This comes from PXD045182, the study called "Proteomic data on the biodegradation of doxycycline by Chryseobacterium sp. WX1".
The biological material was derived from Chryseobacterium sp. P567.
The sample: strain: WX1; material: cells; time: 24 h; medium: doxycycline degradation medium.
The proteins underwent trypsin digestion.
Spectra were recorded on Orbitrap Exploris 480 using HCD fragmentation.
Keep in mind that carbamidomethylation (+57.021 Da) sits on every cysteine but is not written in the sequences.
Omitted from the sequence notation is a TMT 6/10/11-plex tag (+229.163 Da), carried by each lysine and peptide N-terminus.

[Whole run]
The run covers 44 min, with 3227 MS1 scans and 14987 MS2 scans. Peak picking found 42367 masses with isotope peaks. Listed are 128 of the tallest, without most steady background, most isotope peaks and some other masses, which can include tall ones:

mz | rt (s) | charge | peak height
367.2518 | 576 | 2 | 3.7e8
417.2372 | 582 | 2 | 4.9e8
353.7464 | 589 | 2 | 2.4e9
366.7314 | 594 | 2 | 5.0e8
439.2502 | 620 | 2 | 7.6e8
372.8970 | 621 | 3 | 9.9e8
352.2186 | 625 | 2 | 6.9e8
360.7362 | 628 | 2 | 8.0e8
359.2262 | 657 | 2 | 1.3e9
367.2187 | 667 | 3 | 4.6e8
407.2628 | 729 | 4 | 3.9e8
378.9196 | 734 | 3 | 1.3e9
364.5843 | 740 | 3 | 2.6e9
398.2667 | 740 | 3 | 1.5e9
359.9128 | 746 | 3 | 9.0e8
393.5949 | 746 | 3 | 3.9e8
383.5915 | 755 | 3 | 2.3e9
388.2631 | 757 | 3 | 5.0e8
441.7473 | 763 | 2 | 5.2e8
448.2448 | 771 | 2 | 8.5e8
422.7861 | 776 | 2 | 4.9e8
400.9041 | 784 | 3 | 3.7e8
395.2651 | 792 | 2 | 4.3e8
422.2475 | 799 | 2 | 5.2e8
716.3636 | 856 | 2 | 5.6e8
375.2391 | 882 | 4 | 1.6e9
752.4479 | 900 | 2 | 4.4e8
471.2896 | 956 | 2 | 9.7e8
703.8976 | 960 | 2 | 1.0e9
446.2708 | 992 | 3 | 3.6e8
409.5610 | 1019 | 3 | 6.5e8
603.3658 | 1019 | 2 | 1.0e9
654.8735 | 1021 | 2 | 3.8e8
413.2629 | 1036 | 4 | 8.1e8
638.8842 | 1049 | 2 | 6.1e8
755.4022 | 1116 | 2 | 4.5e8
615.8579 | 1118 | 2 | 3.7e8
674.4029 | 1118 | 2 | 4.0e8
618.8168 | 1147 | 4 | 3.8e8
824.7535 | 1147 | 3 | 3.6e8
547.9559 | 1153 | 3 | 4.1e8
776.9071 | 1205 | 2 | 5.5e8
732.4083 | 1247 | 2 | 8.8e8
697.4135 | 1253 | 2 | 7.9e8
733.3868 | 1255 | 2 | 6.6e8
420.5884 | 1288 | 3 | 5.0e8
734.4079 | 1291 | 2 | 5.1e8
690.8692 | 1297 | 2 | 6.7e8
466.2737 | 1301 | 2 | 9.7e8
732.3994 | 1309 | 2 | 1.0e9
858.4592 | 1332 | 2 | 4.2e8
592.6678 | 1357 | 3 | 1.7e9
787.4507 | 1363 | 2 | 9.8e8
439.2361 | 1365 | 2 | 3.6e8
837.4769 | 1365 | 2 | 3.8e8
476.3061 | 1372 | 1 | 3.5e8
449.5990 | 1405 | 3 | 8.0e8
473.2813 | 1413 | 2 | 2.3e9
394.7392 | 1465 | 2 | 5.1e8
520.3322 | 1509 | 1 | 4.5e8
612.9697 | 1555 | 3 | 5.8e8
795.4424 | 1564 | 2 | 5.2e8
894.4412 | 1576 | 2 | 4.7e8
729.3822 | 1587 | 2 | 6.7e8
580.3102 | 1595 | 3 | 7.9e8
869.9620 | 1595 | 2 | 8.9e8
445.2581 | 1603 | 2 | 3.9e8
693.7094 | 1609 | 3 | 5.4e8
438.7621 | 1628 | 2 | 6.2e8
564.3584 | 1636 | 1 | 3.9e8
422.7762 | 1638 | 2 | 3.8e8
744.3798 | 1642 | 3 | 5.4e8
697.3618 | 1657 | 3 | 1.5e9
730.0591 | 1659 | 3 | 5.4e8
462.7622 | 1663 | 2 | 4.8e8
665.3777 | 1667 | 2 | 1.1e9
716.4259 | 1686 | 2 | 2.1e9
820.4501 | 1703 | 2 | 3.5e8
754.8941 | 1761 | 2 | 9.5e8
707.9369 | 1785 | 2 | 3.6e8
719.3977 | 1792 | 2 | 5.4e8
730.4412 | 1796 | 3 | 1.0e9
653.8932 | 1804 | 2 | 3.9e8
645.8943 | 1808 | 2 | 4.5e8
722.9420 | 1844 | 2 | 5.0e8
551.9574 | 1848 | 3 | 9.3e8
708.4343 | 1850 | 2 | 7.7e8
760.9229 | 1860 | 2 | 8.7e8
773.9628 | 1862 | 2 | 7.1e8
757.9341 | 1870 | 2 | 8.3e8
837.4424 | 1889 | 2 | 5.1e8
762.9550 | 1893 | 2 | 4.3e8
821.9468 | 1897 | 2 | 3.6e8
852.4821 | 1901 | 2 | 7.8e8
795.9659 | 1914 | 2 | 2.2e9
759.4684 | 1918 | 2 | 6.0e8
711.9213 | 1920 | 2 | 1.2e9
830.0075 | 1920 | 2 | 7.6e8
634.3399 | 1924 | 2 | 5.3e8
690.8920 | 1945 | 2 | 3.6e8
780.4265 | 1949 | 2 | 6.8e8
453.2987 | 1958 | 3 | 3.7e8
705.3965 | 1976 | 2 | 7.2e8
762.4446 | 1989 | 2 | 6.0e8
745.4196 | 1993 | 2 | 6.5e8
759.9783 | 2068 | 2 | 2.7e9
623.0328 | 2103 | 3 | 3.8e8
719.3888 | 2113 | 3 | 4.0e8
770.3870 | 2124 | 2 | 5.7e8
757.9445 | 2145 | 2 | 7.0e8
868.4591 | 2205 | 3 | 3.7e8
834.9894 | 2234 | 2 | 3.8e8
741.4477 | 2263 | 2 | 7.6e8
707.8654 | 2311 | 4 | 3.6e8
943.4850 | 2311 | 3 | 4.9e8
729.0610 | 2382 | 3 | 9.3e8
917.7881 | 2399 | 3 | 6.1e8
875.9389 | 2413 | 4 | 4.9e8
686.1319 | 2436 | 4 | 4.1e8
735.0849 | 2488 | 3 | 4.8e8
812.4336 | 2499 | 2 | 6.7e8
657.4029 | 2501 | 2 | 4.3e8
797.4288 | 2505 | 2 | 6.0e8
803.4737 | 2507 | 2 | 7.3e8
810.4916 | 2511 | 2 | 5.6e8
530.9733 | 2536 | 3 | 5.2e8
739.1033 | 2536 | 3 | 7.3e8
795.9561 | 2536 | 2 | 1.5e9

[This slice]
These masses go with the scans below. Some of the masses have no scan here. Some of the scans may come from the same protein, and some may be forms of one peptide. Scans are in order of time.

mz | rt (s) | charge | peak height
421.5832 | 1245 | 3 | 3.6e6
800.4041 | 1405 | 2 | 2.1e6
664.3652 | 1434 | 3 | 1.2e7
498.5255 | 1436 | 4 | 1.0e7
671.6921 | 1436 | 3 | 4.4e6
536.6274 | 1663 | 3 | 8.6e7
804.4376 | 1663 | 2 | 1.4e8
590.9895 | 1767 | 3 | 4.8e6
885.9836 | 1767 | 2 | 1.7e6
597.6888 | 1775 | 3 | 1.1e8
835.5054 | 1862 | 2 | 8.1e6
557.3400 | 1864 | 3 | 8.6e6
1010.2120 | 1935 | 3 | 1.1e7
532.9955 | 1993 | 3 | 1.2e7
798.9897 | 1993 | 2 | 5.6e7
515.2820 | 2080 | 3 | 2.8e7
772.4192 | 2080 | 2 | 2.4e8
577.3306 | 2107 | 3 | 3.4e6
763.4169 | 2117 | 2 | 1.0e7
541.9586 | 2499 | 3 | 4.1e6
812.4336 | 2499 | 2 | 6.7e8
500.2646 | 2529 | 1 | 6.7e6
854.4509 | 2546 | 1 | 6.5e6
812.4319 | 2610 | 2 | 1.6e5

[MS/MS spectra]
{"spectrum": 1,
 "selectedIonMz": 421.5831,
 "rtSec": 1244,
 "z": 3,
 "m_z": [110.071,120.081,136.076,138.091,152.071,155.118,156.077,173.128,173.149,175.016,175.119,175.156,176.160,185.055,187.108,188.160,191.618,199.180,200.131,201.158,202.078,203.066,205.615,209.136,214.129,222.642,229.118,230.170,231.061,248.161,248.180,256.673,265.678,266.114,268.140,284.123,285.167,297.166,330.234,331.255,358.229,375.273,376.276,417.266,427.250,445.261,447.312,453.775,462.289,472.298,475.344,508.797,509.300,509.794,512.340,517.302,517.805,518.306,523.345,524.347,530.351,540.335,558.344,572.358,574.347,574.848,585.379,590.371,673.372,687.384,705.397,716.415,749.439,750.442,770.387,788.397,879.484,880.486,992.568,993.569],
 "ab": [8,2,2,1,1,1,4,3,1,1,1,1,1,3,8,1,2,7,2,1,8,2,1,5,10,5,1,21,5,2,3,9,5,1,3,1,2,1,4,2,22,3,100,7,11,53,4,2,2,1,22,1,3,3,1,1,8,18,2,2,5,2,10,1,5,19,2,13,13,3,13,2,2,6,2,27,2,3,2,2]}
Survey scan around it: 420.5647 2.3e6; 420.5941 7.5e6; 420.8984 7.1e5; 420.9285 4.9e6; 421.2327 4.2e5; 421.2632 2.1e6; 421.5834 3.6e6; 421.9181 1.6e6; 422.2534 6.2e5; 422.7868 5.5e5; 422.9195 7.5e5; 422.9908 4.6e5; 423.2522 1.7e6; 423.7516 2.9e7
Possible peptides: {"QSIDDVK": "toss-up", "QSLDDVK": "toss-up"}
Leucine and isoleucine cannot be told apart here.
Marked peaks (first sequence): y1 (376.28); y2 (475.34); y3 (590.37); y4 (705.40); b1 (358.23); b2 (445.26); b3 (558.34); b4 (673.37); b5 (788.40); y3-18 (572.36); y4-18 (687.38); b2-18 (427.25); b3-18 (540.34); b5-18 (770.39); a1 (330.23); a2 (417.27); a3 (530.35); internal-DD-28 (203.07); internal-ID (229.12); internal-DD (231.06); cleaved tag (230.17)

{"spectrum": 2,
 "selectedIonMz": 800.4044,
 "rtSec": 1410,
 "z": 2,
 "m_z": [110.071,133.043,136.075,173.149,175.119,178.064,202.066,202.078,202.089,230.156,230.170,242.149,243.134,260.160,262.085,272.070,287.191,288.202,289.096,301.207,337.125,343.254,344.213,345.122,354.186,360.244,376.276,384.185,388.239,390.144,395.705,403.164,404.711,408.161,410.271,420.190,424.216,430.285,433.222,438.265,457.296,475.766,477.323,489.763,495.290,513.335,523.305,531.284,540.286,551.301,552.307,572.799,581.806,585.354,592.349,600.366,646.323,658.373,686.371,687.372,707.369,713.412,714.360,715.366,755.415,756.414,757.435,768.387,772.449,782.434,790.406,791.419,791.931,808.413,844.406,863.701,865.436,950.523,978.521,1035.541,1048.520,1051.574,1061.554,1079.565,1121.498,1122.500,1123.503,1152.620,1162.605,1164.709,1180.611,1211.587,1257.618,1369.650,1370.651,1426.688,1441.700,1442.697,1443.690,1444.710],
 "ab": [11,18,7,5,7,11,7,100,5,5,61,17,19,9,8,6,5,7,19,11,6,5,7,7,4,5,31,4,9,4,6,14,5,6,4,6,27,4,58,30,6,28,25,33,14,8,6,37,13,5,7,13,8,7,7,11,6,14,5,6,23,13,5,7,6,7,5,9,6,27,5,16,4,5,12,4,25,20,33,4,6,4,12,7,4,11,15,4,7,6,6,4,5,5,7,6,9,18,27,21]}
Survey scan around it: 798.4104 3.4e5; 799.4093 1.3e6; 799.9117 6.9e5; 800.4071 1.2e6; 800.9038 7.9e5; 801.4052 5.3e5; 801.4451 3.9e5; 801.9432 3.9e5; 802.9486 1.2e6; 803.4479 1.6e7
Possible peptides: {"AHGPDTGITTCQL": "near certain"}
Marked peaks: y2 (260.16); y3 (420.19); b1 (301.21); b2 (438.27); b3 (495.29); b5 (707.37); b6 (808.41); b6(2+) (404.71); b7 (865.44); b7(2+) (433.22); b8 (978.52); b8(2+) (489.76); b9 (1079.57); b9(2+) (540.29); b10 (1180.61); y2-18 (242.15); y2-17 (243.13); y3-17 (403.16); b6-18 (790.41); b6-18(2+) (395.71); b7-18(2+) (424.22); b9-18 (1061.55); b9-18(2+) (531.28); b10-18 (1162.61); b10-18(2+) (581.81); a2 (410.27); a8 (950.52); a9 (1051.57); a10 (1152.62); internal-TCQ (390.14); H immonium (110.07); C(cam) immonium (133.04); cleaved tag (230.17)

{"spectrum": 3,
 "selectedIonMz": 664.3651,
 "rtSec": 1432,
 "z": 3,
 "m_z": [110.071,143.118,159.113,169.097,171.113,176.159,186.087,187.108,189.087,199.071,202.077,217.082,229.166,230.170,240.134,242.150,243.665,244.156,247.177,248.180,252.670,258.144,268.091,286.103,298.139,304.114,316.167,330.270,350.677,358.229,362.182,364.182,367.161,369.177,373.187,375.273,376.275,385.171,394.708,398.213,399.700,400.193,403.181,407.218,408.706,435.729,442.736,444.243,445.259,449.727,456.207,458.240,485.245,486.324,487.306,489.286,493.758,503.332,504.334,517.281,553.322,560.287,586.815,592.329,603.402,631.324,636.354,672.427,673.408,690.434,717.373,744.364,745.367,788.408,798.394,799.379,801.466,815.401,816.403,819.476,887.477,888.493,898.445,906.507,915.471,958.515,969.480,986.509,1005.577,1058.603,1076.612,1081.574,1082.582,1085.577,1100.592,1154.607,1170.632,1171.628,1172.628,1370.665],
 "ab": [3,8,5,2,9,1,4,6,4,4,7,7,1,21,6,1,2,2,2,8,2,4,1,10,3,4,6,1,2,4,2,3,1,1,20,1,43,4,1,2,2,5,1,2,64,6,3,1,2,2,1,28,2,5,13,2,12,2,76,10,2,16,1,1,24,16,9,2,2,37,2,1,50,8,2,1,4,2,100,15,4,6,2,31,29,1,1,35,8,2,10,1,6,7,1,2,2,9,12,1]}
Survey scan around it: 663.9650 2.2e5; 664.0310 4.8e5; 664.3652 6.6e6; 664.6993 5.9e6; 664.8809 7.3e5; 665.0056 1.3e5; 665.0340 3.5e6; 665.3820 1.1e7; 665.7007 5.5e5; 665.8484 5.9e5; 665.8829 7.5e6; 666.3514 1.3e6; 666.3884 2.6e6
Possible peptides: {"QSDANAVAVSESVQK": "near certain"}
Marked peaks: y1 (376.28); y2 (504.33); y2(2+) (252.67); y3 (603.40); y4 (690.43); y5 (819.48); y6 (906.51); y7 (1005.58); y8 (1076.61); b1 (358.23); b2 (445.26); b3 (560.29); b4 (631.32); b5 (745.37); b6 (816.40); b7 (915.47); b8 (986.51); b9 (1085.58); y2-18 (486.32); y2-17 (487.31); y2-17(2+) (244.16); y4-18 (672.43); y4-17 (673.41); y5-18 (801.47); y6-18 (888.49); y8-18 (1058.60); b6-18 (798.39); b6-17 (799.38); b7-17 (898.45); b8-17 (969.48); b10-18 (1154.61); b12-18 (1370.67); a5 (717.37); a6 (788.41); a7 (887.48); a8 (958.52); internal-AV-28 (143.12); internal-VS-28 (159.11); internal-VS-18 (169.10); internal-AV (171.11); internal-AN (186.09); internal-VS (187.11); internal-SE-28 (189.09); internal-SE-18 (199.07); internal-SE (217.08); internal-AVS-18 (240.13); internal-AVA (242.15); internal-AVS (258.14); internal-SES-18 (286.10); internal-SES (304.11); internal-VSES (403.18); cleaved tag (230.17)

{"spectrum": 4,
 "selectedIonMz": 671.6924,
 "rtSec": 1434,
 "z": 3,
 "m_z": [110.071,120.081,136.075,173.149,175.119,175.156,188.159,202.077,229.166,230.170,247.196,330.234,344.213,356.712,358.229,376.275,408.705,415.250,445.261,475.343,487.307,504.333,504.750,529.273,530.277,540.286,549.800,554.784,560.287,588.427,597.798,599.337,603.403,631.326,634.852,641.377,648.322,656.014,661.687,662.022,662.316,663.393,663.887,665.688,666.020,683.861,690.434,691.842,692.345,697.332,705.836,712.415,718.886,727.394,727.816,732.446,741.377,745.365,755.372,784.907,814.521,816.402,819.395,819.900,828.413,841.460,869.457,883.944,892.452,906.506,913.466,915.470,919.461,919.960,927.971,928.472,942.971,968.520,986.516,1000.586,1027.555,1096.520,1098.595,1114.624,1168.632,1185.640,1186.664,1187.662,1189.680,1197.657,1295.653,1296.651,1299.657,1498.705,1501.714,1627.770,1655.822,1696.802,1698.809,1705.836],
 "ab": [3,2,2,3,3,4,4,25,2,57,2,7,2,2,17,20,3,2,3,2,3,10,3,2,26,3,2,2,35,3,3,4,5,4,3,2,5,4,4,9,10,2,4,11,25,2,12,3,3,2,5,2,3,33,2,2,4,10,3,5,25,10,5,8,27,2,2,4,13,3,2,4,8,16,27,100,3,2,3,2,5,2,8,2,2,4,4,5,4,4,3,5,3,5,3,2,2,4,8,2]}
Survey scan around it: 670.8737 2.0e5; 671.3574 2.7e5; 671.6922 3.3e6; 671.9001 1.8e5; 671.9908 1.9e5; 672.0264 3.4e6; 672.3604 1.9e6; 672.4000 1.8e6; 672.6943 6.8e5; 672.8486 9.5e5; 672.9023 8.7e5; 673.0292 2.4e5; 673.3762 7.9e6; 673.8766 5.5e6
Compared with scan 3, this peptide measures about 21.98 Da heavier. Shared peaks include scan 3's b5, b6, b7, b8, y1, y2, y3 and y4. Shifted by that mass: scan 3's y5 to 841.46, y7 to 1027.56, y8 to 1098.60.
Possible peptides: {"QSDANAVAVSESVQK plus a sodium ion in place of a proton (+21.982 Da), site not determined": "very likely"}
Marked peaks: y1 (376.28); y2 (504.33); y3 (603.40); y4 (690.43); y5 (841.46); y7 (1027.56); y8 (1098.60); y8(2+) (549.80); y9 (1197.66); y9(2+) (599.34); y10(2+) (634.85); y12(2+) (727.39); y13(2+) (784.91); y14 (1655.82); y14(2+) (828.41); b1 (358.23); b2 (445.26); b3 (560.29); b4 (631.33); b5 (745.37); b6 (816.40); b7 (915.47); b8 (986.52); y2-17 (487.31); y12-17(2+) (718.89); y14-17(2+) (819.90); a1 (330.23); precursor-18(3+) (665.69); precursor-17(3+) (666.02); cleaved tag (230.17)

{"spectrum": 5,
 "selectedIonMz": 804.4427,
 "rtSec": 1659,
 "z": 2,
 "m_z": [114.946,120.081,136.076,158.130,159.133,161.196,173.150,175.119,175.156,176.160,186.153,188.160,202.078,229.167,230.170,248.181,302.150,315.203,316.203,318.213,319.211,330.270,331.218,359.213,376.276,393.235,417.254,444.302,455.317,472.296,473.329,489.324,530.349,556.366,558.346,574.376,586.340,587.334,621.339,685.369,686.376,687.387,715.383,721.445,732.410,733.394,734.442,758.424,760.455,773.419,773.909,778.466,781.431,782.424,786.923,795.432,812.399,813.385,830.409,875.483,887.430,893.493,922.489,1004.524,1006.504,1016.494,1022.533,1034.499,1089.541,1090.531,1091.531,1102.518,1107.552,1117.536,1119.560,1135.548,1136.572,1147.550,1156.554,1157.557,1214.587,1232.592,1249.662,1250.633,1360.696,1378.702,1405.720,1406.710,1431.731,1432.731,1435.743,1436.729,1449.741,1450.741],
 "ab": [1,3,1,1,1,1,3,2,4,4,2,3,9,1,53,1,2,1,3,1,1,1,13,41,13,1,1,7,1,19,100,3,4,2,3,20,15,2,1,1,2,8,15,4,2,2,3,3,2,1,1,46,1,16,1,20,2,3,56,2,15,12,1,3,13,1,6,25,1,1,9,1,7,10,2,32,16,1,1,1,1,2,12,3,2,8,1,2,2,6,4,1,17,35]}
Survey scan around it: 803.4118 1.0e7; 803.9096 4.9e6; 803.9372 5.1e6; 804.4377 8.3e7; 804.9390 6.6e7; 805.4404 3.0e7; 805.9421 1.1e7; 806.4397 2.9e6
Possible peptides: {"ELNEDGFTPK": "very likely"}
Marked peaks: y1 (376.28); y2 (473.33); y3 (574.38); y4 (721.45); y5 (778.47); y6 (893.49); y7 (1022.53); y8 (1136.57); y9 (1249.66); b1 (359.21); b2 (472.30); b3 (586.34); b4 (715.38); b5 (830.41); b6 (887.43); b7 (1034.50); b8 (1135.55); b9 (1232.59); y2-18 (455.32); y3-18 (556.37); y5-18 (760.46); y6-18 (875.48); y7-18 (1004.52); y8-17 (1119.56); b5-18 (812.40); b5-17 (813.39); b7-18 (1016.49); b8-18 (1117.54); b9-18 (1214.59); a1 (331.22); a2 (444.30); a3 (558.35); a4 (687.39); a7 (1006.50); a8 (1107.55); precursor-18(2+) (795.43); F immonium (120.08); cleaved tag (230.17)

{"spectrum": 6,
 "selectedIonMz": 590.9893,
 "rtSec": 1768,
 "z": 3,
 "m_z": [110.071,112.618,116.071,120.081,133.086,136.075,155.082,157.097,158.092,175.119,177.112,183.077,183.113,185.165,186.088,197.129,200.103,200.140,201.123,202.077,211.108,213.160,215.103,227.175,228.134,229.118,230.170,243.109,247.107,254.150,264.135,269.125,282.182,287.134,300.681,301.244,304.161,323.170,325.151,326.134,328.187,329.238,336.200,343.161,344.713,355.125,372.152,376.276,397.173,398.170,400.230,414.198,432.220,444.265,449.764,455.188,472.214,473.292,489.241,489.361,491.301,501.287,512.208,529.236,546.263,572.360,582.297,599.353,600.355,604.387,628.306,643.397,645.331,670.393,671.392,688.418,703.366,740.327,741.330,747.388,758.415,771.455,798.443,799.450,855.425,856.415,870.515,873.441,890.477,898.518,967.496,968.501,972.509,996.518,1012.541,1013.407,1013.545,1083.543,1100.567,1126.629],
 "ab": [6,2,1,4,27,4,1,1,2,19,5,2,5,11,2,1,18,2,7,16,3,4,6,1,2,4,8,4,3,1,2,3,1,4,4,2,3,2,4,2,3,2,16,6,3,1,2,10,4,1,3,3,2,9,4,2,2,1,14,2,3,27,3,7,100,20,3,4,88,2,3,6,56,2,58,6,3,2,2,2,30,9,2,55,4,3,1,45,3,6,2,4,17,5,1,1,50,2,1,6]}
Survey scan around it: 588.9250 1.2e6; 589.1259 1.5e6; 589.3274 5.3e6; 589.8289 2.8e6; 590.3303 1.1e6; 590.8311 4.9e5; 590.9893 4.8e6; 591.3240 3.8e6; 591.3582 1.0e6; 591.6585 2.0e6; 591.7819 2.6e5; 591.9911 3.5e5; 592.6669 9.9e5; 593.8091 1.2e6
Possible peptides: {"VN[+0.9840]GVAQVDLVGGQER": "near certain"}
Marked peaks: y1 (175.12); y2 (304.16); y3 (432.22); y4 (489.24); y5 (546.26); y6 (645.33); y6(2+) (323.17); y7 (758.42); y8 (873.44); y9 (972.51); y10 (1100.57); b1 (329.24); b2 (444.27); b3 (501.29); b4 (600.36); b5 (671.39); b6 (799.45); b7 (898.52); b8 (1013.55); b9 (1126.63); y1-17 (158.09); y2-17 (287.13); y4-17 (472.21); y5-17 (529.24); y6-17 (628.31); y8-18 (855.43); y8-17 (856.42); y10-17 (1083.54); b8-17 (996.52); a1 (301.24); a3 (473.29); a4 (572.36); a5 (643.40); a6 (771.46); internal-GV (157.10); internal-LV-28 (185.17); internal-GQ (186.09); internal-AQ (200.10); internal-QV-28 (200.14); internal-DL-28 (201.12); internal-LV (213.16); internal-VD (215.10); internal-QV (228.13); internal-DL (229.12); internal-GGQ (243.11); internal-VDL (328.19); internal-QVD (343.16); internal-GGQE (372.15); internal-AQVD (414.20); cleaved tag (230.17)

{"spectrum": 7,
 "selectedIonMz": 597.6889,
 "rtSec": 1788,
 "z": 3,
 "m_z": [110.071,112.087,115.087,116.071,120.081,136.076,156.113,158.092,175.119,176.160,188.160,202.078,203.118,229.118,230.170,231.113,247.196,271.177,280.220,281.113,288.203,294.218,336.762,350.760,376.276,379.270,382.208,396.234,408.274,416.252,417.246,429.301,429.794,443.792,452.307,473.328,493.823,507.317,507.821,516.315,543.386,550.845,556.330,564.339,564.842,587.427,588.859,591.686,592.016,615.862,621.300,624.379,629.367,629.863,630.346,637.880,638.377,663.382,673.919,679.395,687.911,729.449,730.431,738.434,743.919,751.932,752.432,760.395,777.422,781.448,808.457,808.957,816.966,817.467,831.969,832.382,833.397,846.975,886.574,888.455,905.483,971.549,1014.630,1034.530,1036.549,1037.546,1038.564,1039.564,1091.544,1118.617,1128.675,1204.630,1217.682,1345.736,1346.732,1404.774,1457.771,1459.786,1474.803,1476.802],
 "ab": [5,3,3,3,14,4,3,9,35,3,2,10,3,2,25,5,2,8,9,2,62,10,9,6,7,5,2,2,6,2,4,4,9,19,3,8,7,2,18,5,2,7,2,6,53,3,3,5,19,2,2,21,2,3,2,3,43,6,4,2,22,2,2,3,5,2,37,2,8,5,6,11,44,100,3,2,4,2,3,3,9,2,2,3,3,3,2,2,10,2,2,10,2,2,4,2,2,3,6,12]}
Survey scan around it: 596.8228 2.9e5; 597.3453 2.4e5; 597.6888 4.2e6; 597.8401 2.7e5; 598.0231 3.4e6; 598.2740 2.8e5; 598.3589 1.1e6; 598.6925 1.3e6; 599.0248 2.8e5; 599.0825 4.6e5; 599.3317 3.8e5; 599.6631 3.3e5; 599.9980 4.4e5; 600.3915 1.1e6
Possible peptides: {"KLGEQNFVELR": "near certain"}
Marked peaks: y1 (175.12); y2 (288.20); y3 (417.25); y4 (516.32); y5 (663.38); y6 (777.42); y7 (905.48); y8 (1034.53); y9 (1091.54); y10 (1204.63); b1 (587.43); b1(2+) (294.22); b2(2+) (350.76); b3(2+) (379.27); b4 (886.57); b4(2+) (443.79); b5 (1014.63); b5(2+) (507.82); b6 (1128.68); b6(2+) (564.84); b7(2+) (638.38); b8(2+) (687.91); b9(2+) (752.43); y1-17 (158.09); y2-17 (271.18); y6-17 (760.40); y7-17 (888.46); b6-17(2+) (556.33); b7-18(2+) (629.37); b7-17(2+) (629.86); b8-17(2+) (679.40); b9-17(2+) (743.92); precursor-18(3+) (591.69); precursor-17(3+) (592.02); internal-VE (229.12); R-17 immonium (112.09); F immonium (120.08); cleaved tag (230.17)

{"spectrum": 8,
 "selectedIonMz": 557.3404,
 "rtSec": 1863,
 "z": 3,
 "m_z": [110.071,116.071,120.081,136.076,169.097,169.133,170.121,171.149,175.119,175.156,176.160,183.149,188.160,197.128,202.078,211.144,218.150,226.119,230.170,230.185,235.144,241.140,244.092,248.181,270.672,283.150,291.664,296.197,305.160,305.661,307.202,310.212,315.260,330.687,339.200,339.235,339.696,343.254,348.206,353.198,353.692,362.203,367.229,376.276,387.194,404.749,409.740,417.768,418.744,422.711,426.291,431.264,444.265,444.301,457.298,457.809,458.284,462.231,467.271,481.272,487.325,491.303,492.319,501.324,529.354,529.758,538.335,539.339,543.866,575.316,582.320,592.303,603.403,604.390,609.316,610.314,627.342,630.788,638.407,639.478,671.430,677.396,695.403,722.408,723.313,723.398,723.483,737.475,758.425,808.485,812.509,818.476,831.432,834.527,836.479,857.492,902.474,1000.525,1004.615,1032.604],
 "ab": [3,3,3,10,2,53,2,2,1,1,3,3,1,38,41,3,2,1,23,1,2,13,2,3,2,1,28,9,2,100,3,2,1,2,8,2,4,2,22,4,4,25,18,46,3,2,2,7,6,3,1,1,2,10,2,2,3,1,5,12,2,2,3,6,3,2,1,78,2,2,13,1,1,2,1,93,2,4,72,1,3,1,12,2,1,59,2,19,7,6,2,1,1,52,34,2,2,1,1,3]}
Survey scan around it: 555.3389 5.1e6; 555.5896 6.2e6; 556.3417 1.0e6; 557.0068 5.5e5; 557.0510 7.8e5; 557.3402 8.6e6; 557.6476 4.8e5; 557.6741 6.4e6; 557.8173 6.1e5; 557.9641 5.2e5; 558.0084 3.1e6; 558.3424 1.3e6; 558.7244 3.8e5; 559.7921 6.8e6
Possible peptides: {"HNEILPVVYK": "near certain"}
Marked peaks: y1 (376.28); y2 (539.34); y3 (638.41); y4 (737.48); y5 (834.53); y5(2+) (417.77); b1 (367.23); b2 (481.27); b2(2+) (241.14); b3 (610.31); b3(2+) (305.66); b4 (723.40); b4(2+) (362.20); b5 (836.48); b5(2+) (418.74); b6(2+) (467.27); b7 (1032.60); b3-18 (592.30); b4-18(2+) (353.20); b4-17(2+) (353.69); b5-18 (818.48); b5-18(2+) (409.74); a1 (339.24); a3 (582.32); a4 (695.40); a5 (808.49); a7 (1004.62); internal-PV-28 (169.13); internal-LP-28 (183.15); internal-PV (197.13); internal-LP (211.14); internal-NE (244.09); internal-PVV (296.20); internal-LPV (310.21); H immonium (110.07); Y immonium (136.08); cleaved tag (230.17)

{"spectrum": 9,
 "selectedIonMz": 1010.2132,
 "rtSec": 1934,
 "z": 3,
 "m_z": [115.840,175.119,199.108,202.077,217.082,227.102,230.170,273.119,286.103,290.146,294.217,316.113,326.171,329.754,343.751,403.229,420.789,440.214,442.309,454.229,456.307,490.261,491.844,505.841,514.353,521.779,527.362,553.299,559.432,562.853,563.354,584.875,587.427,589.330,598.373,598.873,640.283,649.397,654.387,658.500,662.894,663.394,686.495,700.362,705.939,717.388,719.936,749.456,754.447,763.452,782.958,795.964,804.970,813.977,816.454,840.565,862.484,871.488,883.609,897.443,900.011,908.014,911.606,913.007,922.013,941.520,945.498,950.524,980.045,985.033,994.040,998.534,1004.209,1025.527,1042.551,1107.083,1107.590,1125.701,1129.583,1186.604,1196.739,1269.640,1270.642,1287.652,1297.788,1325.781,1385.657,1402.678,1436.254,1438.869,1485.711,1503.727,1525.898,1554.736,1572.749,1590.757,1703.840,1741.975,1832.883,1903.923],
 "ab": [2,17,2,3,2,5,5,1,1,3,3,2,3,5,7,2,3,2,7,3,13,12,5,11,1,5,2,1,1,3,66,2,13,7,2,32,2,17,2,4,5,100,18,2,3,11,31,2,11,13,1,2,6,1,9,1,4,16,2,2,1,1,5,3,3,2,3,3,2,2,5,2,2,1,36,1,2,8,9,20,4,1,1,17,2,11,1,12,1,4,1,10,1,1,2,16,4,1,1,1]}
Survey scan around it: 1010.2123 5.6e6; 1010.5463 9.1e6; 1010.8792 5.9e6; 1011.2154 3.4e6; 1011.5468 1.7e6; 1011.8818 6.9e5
Possible peptides: {"KVPGAVDAELSTDTGSPEVQVSIDR": "near certain"}
Marked peaks: y1 (175.12); y2 (290.15); y3 (403.23); y4 (490.26); y5 (589.33); y6 (717.39); y7 (816.45); y8 (945.50); y9 (1042.55); y9(2+) (521.78); y10 (1129.58); y11 (1186.60); y12 (1287.65); y13 (1402.68); y14 (1503.73); y15 (1590.76); y16 (1703.84); y17 (1832.88); y18 (1903.92); b1 (587.43); b1(2+) (294.22); b2 (686.50); b2(2+) (343.75); b4 (840.57); b4(2+) (420.79); b5 (911.61); b5(2+) (456.31); b6(2+) (505.84); b7 (1125.70); b7(2+) (563.35); b8 (1196.74); b8(2+) (598.87); b9 (1325.78); b9(2+) (663.39); b10 (1438.87); b10(2+) (719.94); b11 (1525.90); b11(2+) (763.45); b12(2+) (813.98); b13 (1741.98); b13(2+) (871.49); b14(2+) (922.01); b15(2+) (950.52); b16(2+) (994.04); b18(2+) (1107.08); y2-17 (273.12); y6-17 (700.36); y9-17 (1025.53); y12-18 (1269.64); y13-17 (1385.66); y14-18 (1485.71); y15-18 (1572.75); b9-18(2+) (654.39); b11-18(2+) (754.45); b12-18(2+) (804.97); b13-18(2+) (862.48); b14-18(2+) (913.01); b15-18(2+) (941.52); b16-18(2+) (985.03); a1 (559.43); a2 (658.50); a5 (883.61); a9 (1297.79); precursor-18(3+) (1004.21); internal-PE-28 (199.11); internal-TD (217.08); internal-PE (227.10); internal-DAE (316.11); internal-PEV (326.17); internal-PGAVD (440.21); internal-PEVQ (454.23); internal-PEVQV (553.30); cleaved tag (230.17); b18(2+) isotope (1107.59); y12-18 isotope (1270.64)

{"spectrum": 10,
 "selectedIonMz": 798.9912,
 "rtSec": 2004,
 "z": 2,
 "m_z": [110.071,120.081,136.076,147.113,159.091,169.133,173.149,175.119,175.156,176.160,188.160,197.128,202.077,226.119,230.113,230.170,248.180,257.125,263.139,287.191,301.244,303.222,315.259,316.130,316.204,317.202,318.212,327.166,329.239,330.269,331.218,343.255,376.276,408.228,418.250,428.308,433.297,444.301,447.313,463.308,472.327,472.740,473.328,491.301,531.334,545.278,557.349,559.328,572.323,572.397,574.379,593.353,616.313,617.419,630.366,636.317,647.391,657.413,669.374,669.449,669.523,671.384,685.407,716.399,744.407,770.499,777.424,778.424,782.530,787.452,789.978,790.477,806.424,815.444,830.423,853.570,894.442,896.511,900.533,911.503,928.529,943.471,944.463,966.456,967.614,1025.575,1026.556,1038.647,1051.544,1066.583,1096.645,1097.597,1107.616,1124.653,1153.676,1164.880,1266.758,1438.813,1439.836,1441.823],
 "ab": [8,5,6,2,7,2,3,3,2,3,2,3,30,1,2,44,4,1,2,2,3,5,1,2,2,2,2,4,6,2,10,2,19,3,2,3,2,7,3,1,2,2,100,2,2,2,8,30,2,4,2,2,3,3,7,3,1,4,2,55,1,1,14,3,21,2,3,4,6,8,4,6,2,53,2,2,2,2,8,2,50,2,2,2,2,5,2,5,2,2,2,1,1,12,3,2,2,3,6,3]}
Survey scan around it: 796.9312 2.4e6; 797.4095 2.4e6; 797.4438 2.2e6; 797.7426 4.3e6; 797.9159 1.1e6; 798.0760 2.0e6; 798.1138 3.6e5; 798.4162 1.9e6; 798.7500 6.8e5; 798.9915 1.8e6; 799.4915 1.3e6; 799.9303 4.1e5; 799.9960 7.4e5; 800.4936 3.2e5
Possible peptides: {"TLDANAIPVPK": "near certain"}
Marked peaks: y1 (376.28); y2 (473.33); y3 (572.40); y4 (669.45); y5 (782.53); y6 (853.57); y7 (967.61); y8 (1038.65); y9 (1153.68); y10 (1266.76); b1 (331.22); b2 (444.30); b3 (559.33); b4 (630.37); b5 (744.41); b6 (815.44); b7 (928.53); b8 (1025.58); b9 (1124.65); b7-17 (911.50); b9-17 (1107.62); a1 (303.22); a3 (531.33); a6 (787.45); a7 (900.53); precursor-18(2+) (789.98); precursor-17(2+) (790.48); internal-PV-28 (169.13); internal-PV (197.13); internal-ANA (257.13); cleaved tag (230.17)

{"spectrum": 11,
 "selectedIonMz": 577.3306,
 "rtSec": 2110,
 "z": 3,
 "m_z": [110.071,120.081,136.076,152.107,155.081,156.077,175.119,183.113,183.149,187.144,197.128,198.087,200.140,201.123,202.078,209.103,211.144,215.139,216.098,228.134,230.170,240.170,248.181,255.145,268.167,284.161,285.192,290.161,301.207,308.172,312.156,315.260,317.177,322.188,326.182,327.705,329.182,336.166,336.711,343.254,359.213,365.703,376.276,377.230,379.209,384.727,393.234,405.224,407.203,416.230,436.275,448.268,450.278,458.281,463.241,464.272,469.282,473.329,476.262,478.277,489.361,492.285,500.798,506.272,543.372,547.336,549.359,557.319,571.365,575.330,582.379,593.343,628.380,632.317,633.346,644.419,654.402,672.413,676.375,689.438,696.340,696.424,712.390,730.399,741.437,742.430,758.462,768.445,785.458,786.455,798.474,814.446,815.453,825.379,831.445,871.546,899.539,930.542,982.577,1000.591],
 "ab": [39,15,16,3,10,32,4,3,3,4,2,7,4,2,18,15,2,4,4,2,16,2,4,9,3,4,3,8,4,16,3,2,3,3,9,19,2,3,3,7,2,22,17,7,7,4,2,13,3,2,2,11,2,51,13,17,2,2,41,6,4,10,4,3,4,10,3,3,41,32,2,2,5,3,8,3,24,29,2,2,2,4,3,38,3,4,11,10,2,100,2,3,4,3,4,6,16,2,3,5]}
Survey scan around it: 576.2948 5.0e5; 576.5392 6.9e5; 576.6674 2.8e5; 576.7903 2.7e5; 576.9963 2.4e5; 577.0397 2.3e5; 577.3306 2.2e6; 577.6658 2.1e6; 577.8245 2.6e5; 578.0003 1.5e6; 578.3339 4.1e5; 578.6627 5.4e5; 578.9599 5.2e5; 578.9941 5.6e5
Possible peptides: {"LDITNLTPGIHAVH": "near certain"}
Marked peaks: y1 (156.08); y2 (255.15); y3 (326.18); y4 (463.24); y6 (633.35); y6(2+) (317.18); y7 (730.40); y7(2+) (365.70); y8 (831.45); y8(2+) (416.23); b1 (343.25); b2 (458.28); b3 (571.37); b4 (672.41); b5 (786.46); b6 (899.54); b7 (1000.59); y3-18 (308.17); b4-18 (654.40); b5-18 (768.45); b7-18 (982.58); a1 (315.26); a3 (543.37); a4 (644.42); a5 (758.46); a6 (871.55); internal-PG (155.08); internal-IT-28 (187.14); internal-IT-18 (197.13); internal-TN-18 (198.09); internal-NL-28 (200.14); internal-HA (209.10); internal-IT (215.14); internal-TN (216.10); internal-NL (228.13); internal-PGI (268.17); internal-IHA (322.19); internal-ITN (329.18); internal-GIHA (379.21); internal-PGIH (405.22); internal-PGIHA (476.26); internal-PGIHAV (575.33); H immonium (110.07); cleaved tag (230.17)

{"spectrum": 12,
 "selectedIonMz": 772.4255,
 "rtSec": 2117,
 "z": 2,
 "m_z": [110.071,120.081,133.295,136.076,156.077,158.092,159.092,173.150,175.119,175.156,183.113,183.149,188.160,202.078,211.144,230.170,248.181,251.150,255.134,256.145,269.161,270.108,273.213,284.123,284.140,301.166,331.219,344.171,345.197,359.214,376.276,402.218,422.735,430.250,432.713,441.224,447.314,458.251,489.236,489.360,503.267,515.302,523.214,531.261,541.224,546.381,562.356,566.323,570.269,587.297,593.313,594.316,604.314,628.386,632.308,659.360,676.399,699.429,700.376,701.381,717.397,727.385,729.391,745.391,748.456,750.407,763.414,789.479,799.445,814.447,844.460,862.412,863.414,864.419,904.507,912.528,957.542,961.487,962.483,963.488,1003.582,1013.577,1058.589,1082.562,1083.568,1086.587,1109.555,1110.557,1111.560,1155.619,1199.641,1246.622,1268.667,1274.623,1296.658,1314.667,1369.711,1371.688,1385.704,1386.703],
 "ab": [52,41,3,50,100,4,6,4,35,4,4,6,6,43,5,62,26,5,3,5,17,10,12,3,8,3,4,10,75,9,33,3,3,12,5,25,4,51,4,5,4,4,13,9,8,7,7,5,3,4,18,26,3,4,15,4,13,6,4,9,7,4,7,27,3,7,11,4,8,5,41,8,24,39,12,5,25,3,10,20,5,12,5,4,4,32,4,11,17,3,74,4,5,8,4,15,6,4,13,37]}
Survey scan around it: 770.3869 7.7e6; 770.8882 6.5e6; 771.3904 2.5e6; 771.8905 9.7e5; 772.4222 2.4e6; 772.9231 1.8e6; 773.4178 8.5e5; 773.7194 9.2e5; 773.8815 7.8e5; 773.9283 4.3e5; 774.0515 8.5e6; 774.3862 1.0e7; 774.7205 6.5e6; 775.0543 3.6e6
Possible peptides: {"DGETIVIEPWR": "very likely"}
Marked peaks: y1 (175.12); y3 (458.25); y4 (587.30); y5 (700.38); y6 (799.45); y7 (912.53); y8 (1013.58); y10 (1199.64); b1 (345.20); b2 (402.22); b3 (531.26); b4 (632.31); b5 (745.39); b6 (844.46); b7 (957.54); b8 (1086.59); b10 (1369.71); y1-17 (158.09); y2-17 (344.17); y3-17 (441.22); y4-17 (570.27); b5-18 (727.39); a3 (503.27); a4 (604.31); a5 (717.40); a8 (1058.59); precursor-18(2+) (763.41); W immonium (159.09); cleaved tag (230.17)

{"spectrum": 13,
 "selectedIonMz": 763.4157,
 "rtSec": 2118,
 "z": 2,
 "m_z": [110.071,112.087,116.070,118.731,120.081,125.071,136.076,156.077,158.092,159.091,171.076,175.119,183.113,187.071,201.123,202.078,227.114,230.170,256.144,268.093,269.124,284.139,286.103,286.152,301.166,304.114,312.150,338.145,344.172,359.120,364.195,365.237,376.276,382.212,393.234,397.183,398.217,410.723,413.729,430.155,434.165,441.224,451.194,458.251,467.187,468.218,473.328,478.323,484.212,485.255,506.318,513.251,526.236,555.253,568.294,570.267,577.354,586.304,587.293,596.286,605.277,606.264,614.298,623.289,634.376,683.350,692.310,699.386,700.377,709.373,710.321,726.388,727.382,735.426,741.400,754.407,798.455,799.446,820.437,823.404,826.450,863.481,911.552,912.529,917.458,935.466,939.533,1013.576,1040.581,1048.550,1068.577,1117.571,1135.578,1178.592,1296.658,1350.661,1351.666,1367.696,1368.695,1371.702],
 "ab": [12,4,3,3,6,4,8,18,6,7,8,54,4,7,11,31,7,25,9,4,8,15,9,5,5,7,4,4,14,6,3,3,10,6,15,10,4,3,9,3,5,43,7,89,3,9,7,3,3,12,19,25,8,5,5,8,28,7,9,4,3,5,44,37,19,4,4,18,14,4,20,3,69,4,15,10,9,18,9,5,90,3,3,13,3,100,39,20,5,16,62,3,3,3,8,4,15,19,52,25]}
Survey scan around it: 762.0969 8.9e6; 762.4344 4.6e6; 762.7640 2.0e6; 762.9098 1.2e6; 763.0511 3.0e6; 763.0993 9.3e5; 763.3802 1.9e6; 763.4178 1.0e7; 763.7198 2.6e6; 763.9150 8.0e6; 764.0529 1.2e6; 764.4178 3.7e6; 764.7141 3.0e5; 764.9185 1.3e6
Possible peptides: {"DGE[-18.0106]TIVIEPWR": "toss-up", "D[-18.0106]GETIVIEPWR": "toss-up"}
Same sequence; the site is what is uncertain.
Marked peaks (first sequence): y1 (175.12); y3 (458.25); y4 (587.29); y5 (700.38); y6 (799.45); y7 (912.53); y8 (1013.58); b3 (513.25); b4 (614.30); b5 (727.38); b6 (826.45); b7 (939.53); b8 (1068.58); y1-17 (158.09); y2-17 (344.17); y3-17 (441.22); y4-17 (570.27); y5-17 (683.35); b4-18 (596.29); b5-18 (709.37); a3 (485.26); a4 (586.30); a5 (699.39); a6 (798.46); a8 (1040.58); precursor-18(2+) (754.41); internal-PW-28 (256.14); internal-PW (284.14); R-17 immonium (112.09); W immonium (159.09); cleaved tag (230.17)

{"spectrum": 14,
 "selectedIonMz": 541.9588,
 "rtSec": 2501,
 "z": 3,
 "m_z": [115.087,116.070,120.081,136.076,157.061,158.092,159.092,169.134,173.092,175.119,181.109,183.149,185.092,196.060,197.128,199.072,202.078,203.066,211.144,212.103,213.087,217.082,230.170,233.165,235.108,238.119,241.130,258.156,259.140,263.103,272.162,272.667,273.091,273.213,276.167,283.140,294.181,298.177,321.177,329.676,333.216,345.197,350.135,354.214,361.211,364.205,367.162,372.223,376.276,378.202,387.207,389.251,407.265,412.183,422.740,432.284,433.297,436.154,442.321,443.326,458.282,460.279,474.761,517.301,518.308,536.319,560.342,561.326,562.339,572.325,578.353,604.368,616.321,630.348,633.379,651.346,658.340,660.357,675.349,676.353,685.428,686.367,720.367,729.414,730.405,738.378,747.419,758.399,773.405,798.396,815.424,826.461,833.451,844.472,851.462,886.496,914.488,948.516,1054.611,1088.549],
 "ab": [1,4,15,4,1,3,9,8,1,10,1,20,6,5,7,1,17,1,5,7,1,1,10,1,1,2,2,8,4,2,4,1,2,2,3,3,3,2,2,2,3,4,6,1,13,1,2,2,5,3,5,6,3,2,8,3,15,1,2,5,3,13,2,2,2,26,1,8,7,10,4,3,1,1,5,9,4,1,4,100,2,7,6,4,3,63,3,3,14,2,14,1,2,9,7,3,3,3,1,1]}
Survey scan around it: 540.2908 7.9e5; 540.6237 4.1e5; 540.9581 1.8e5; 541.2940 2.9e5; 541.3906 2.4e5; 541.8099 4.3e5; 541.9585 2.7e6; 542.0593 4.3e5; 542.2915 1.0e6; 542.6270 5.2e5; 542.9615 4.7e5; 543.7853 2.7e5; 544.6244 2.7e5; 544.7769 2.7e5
Possible peptides: {"MVTDPISDFLTR": "near certain"}
Marked peaks: y1 (175.12); y2 (276.17); y3 (389.25); y4 (536.32); y5 (651.35); y6 (738.38); y7 (851.46); y8 (948.52); y8(2+) (474.76); b1 (361.21); b2 (460.28); b3 (561.33); b4 (676.35); b5 (773.41); b6 (886.50); b8 (1088.55); y1-17 (158.09); y2-18 (258.16); y2-17 (259.14); y3-17 (372.22); y4-18 (518.31); y6-18 (720.37); y7-18 (833.45); b4-18 (658.34); a1 (333.22); a2 (432.28); internal-PI-28 (183.15); internal-DP-28 (185.09); internal-TD-18 (199.07); internal-SD (203.07); internal-PI (211.14); internal-DP (213.09); internal-TD (217.08); internal-DF-28 (235.11); internal-DF (263.10); internal-PIS (298.18); internal-SDF (350.14); F immonium (120.08); cleaved tag (230.17)

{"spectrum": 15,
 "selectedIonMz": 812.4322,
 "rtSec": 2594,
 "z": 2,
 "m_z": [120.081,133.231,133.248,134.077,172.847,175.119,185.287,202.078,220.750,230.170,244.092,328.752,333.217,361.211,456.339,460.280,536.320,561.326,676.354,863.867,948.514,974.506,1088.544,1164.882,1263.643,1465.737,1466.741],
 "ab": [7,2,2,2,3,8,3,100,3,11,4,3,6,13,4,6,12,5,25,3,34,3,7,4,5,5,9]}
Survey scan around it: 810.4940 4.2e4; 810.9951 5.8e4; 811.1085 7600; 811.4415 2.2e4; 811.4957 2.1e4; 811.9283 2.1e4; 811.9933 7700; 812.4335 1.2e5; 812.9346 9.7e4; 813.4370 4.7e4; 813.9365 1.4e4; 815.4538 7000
Same neutral mass as scan 14, in a different charge state, but 2 min later. Recurring here: scan 14's b1, b2, b3, b4, b8, y1, y4 and y8.
Possible peptides: {"MVTDPISDFLTR": "near certain"}
Marked peaks: y1 (175.12); y4 (536.32); y8 (948.51); b1 (361.21); b2 (460.28); b3 (561.33); b4 (676.35); b8 (1088.54); a1 (333.22); F immonium (120.08); cleaved tag (230.17)

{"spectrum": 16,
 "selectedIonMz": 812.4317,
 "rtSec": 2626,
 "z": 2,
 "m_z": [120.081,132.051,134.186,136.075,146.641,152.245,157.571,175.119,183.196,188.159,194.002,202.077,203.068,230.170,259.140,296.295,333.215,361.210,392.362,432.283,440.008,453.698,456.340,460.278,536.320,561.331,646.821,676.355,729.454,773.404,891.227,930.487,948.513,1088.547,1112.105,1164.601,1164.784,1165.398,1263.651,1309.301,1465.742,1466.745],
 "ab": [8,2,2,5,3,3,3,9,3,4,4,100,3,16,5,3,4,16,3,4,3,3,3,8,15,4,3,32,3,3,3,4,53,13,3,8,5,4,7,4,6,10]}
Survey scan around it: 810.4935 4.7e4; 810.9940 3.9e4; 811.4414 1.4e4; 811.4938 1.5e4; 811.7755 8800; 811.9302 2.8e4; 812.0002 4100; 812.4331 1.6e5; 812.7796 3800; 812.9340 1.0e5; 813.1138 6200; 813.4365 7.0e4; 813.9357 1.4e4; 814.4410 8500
Same precursor as scan 15. Recurring here: that scan's b1, b2, b3, b4, b8, y1, y4 and y8.
Possible peptides: {"MVTDPISDFLTR": "near certain"}
Marked peaks: y1 (175.12); y4 (536.32); y8 (948.51); y10 (1164.60); y11 (1263.65); b1 (361.21); b2 (460.28); b3 (561.33); b4 (676.36); b5 (773.40); b8 (1088.55); y2-17 (259.14); a1 (333.22); a2 (432.28); internal-SD (203.07); F immonium (120.08); cleaved tag (230.17)

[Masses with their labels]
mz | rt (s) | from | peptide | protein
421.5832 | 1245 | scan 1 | QSIDDVK (I or L uncertain) | Efflux RND transporter permease subunit (A0A411DQD1)
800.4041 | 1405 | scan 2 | AHGPDTGITTCQL | Succinate dehydrogenase/fumarate reductase iron-sulfur subunit (A0A2P1DW22)
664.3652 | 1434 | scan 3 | QSDANAVAVSESVQK | Efflux RND transporter permease subunit (A0A411DQD1)
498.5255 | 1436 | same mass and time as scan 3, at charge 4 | QSDANAVAVSESVQK | Efflux RND transporter permease subunit (A0A411DQD1)
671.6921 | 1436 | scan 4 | QSDANAVAVSESVQK and a sodium ion in place of a proton (+21.982 Da), position not fixed by the fragments | Efflux RND transporter permease subunit (A0A411DQD1)
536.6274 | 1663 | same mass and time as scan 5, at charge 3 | ELNEDGFTPK | Efflux RND transporter permease subunit (A0A411DQD1)
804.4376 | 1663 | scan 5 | ELNEDGFTPK | Efflux RND transporter permease subunit (A0A411DQD1)
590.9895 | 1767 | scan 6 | VN[+0.9840]GVAQVDLVGGQER | Efflux RND transporter permease subunit (A0A411DQD1)
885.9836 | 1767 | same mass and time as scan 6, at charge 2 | VN[+0.9840]GVAQVDLVGGQER | Efflux RND transporter permease subunit (A0A411DQD1)
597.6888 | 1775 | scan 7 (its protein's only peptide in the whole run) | KLGEQNFVELR | Multidrug-efflux transporter (A0A5R9PNZ8) (rests on one peptide)
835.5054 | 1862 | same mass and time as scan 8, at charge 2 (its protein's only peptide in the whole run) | HNEILPVVYK | SAM-dependent methyltransferase (A0A411DT97) (rests on one peptide)
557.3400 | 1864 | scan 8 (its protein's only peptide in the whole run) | HNEILPVVYK | SAM-dependent methyltransferase (A0A411DT97) (rests on one peptide)
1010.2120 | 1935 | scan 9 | KVPGAVDAELSTDTGSPEVQVSIDR | Efflux RND transporter permease subunit (A0A411DQD1)
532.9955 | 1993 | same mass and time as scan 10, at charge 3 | TLDANAIPVPK | Succinate dehydrogenase/fumarate reductase iron-sulfur subunit (A0A2P1DW22)
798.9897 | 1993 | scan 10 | TLDANAIPVPK | Succinate dehydrogenase/fumarate reductase iron-sulfur subunit (A0A2P1DW22)
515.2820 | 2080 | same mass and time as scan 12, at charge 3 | DGETIVIEPWR | Succinate dehydrogenase/fumarate reductase iron-sulfur subunit (A0A2P1DW22)
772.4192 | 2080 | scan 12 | DGETIVIEPWR | Succinate dehydrogenase/fumarate reductase iron-sulfur subunit (A0A2P1DW22)
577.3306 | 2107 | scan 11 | LDITNLTPGIHAVH | Superoxide dismutase family protein (A0A411DS59)
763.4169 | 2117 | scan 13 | DGE[-18.0106]TIVIEPWR (site uncertain) | Succinate dehydrogenase/fumarate reductase iron-sulfur subunit (A0A2P1DW22)
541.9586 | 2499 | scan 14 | MVTDPISDFLTR | rpsH
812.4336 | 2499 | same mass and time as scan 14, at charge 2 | MVTDPISDFLTR | rpsH
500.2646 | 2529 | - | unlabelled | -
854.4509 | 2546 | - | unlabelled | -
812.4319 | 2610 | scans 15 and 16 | MVTDPISDFLTR | rpsH

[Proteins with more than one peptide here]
- Scans 1, 3, 4, 5, 6 and 9: 5 peptides of Efflux RND transporter permease subunit (EU348_15835, A0A411DQD1, Chryseobacterium indologenes). These scans cover residues 168-182, 287-301, 701-725, 773-779 and 1049-1058 of its 1062 residues.
- Scans 2, 10, 12 and 13: 3 peptides of Succinate dehydrogenase/fumarate reductase iron-sulfur subunit (EG352_12540, A0A2P1DW22, Chryseobacterium indologenes). These scans cover residues 80-92, 99-109 and 144-154 of its 255 residues.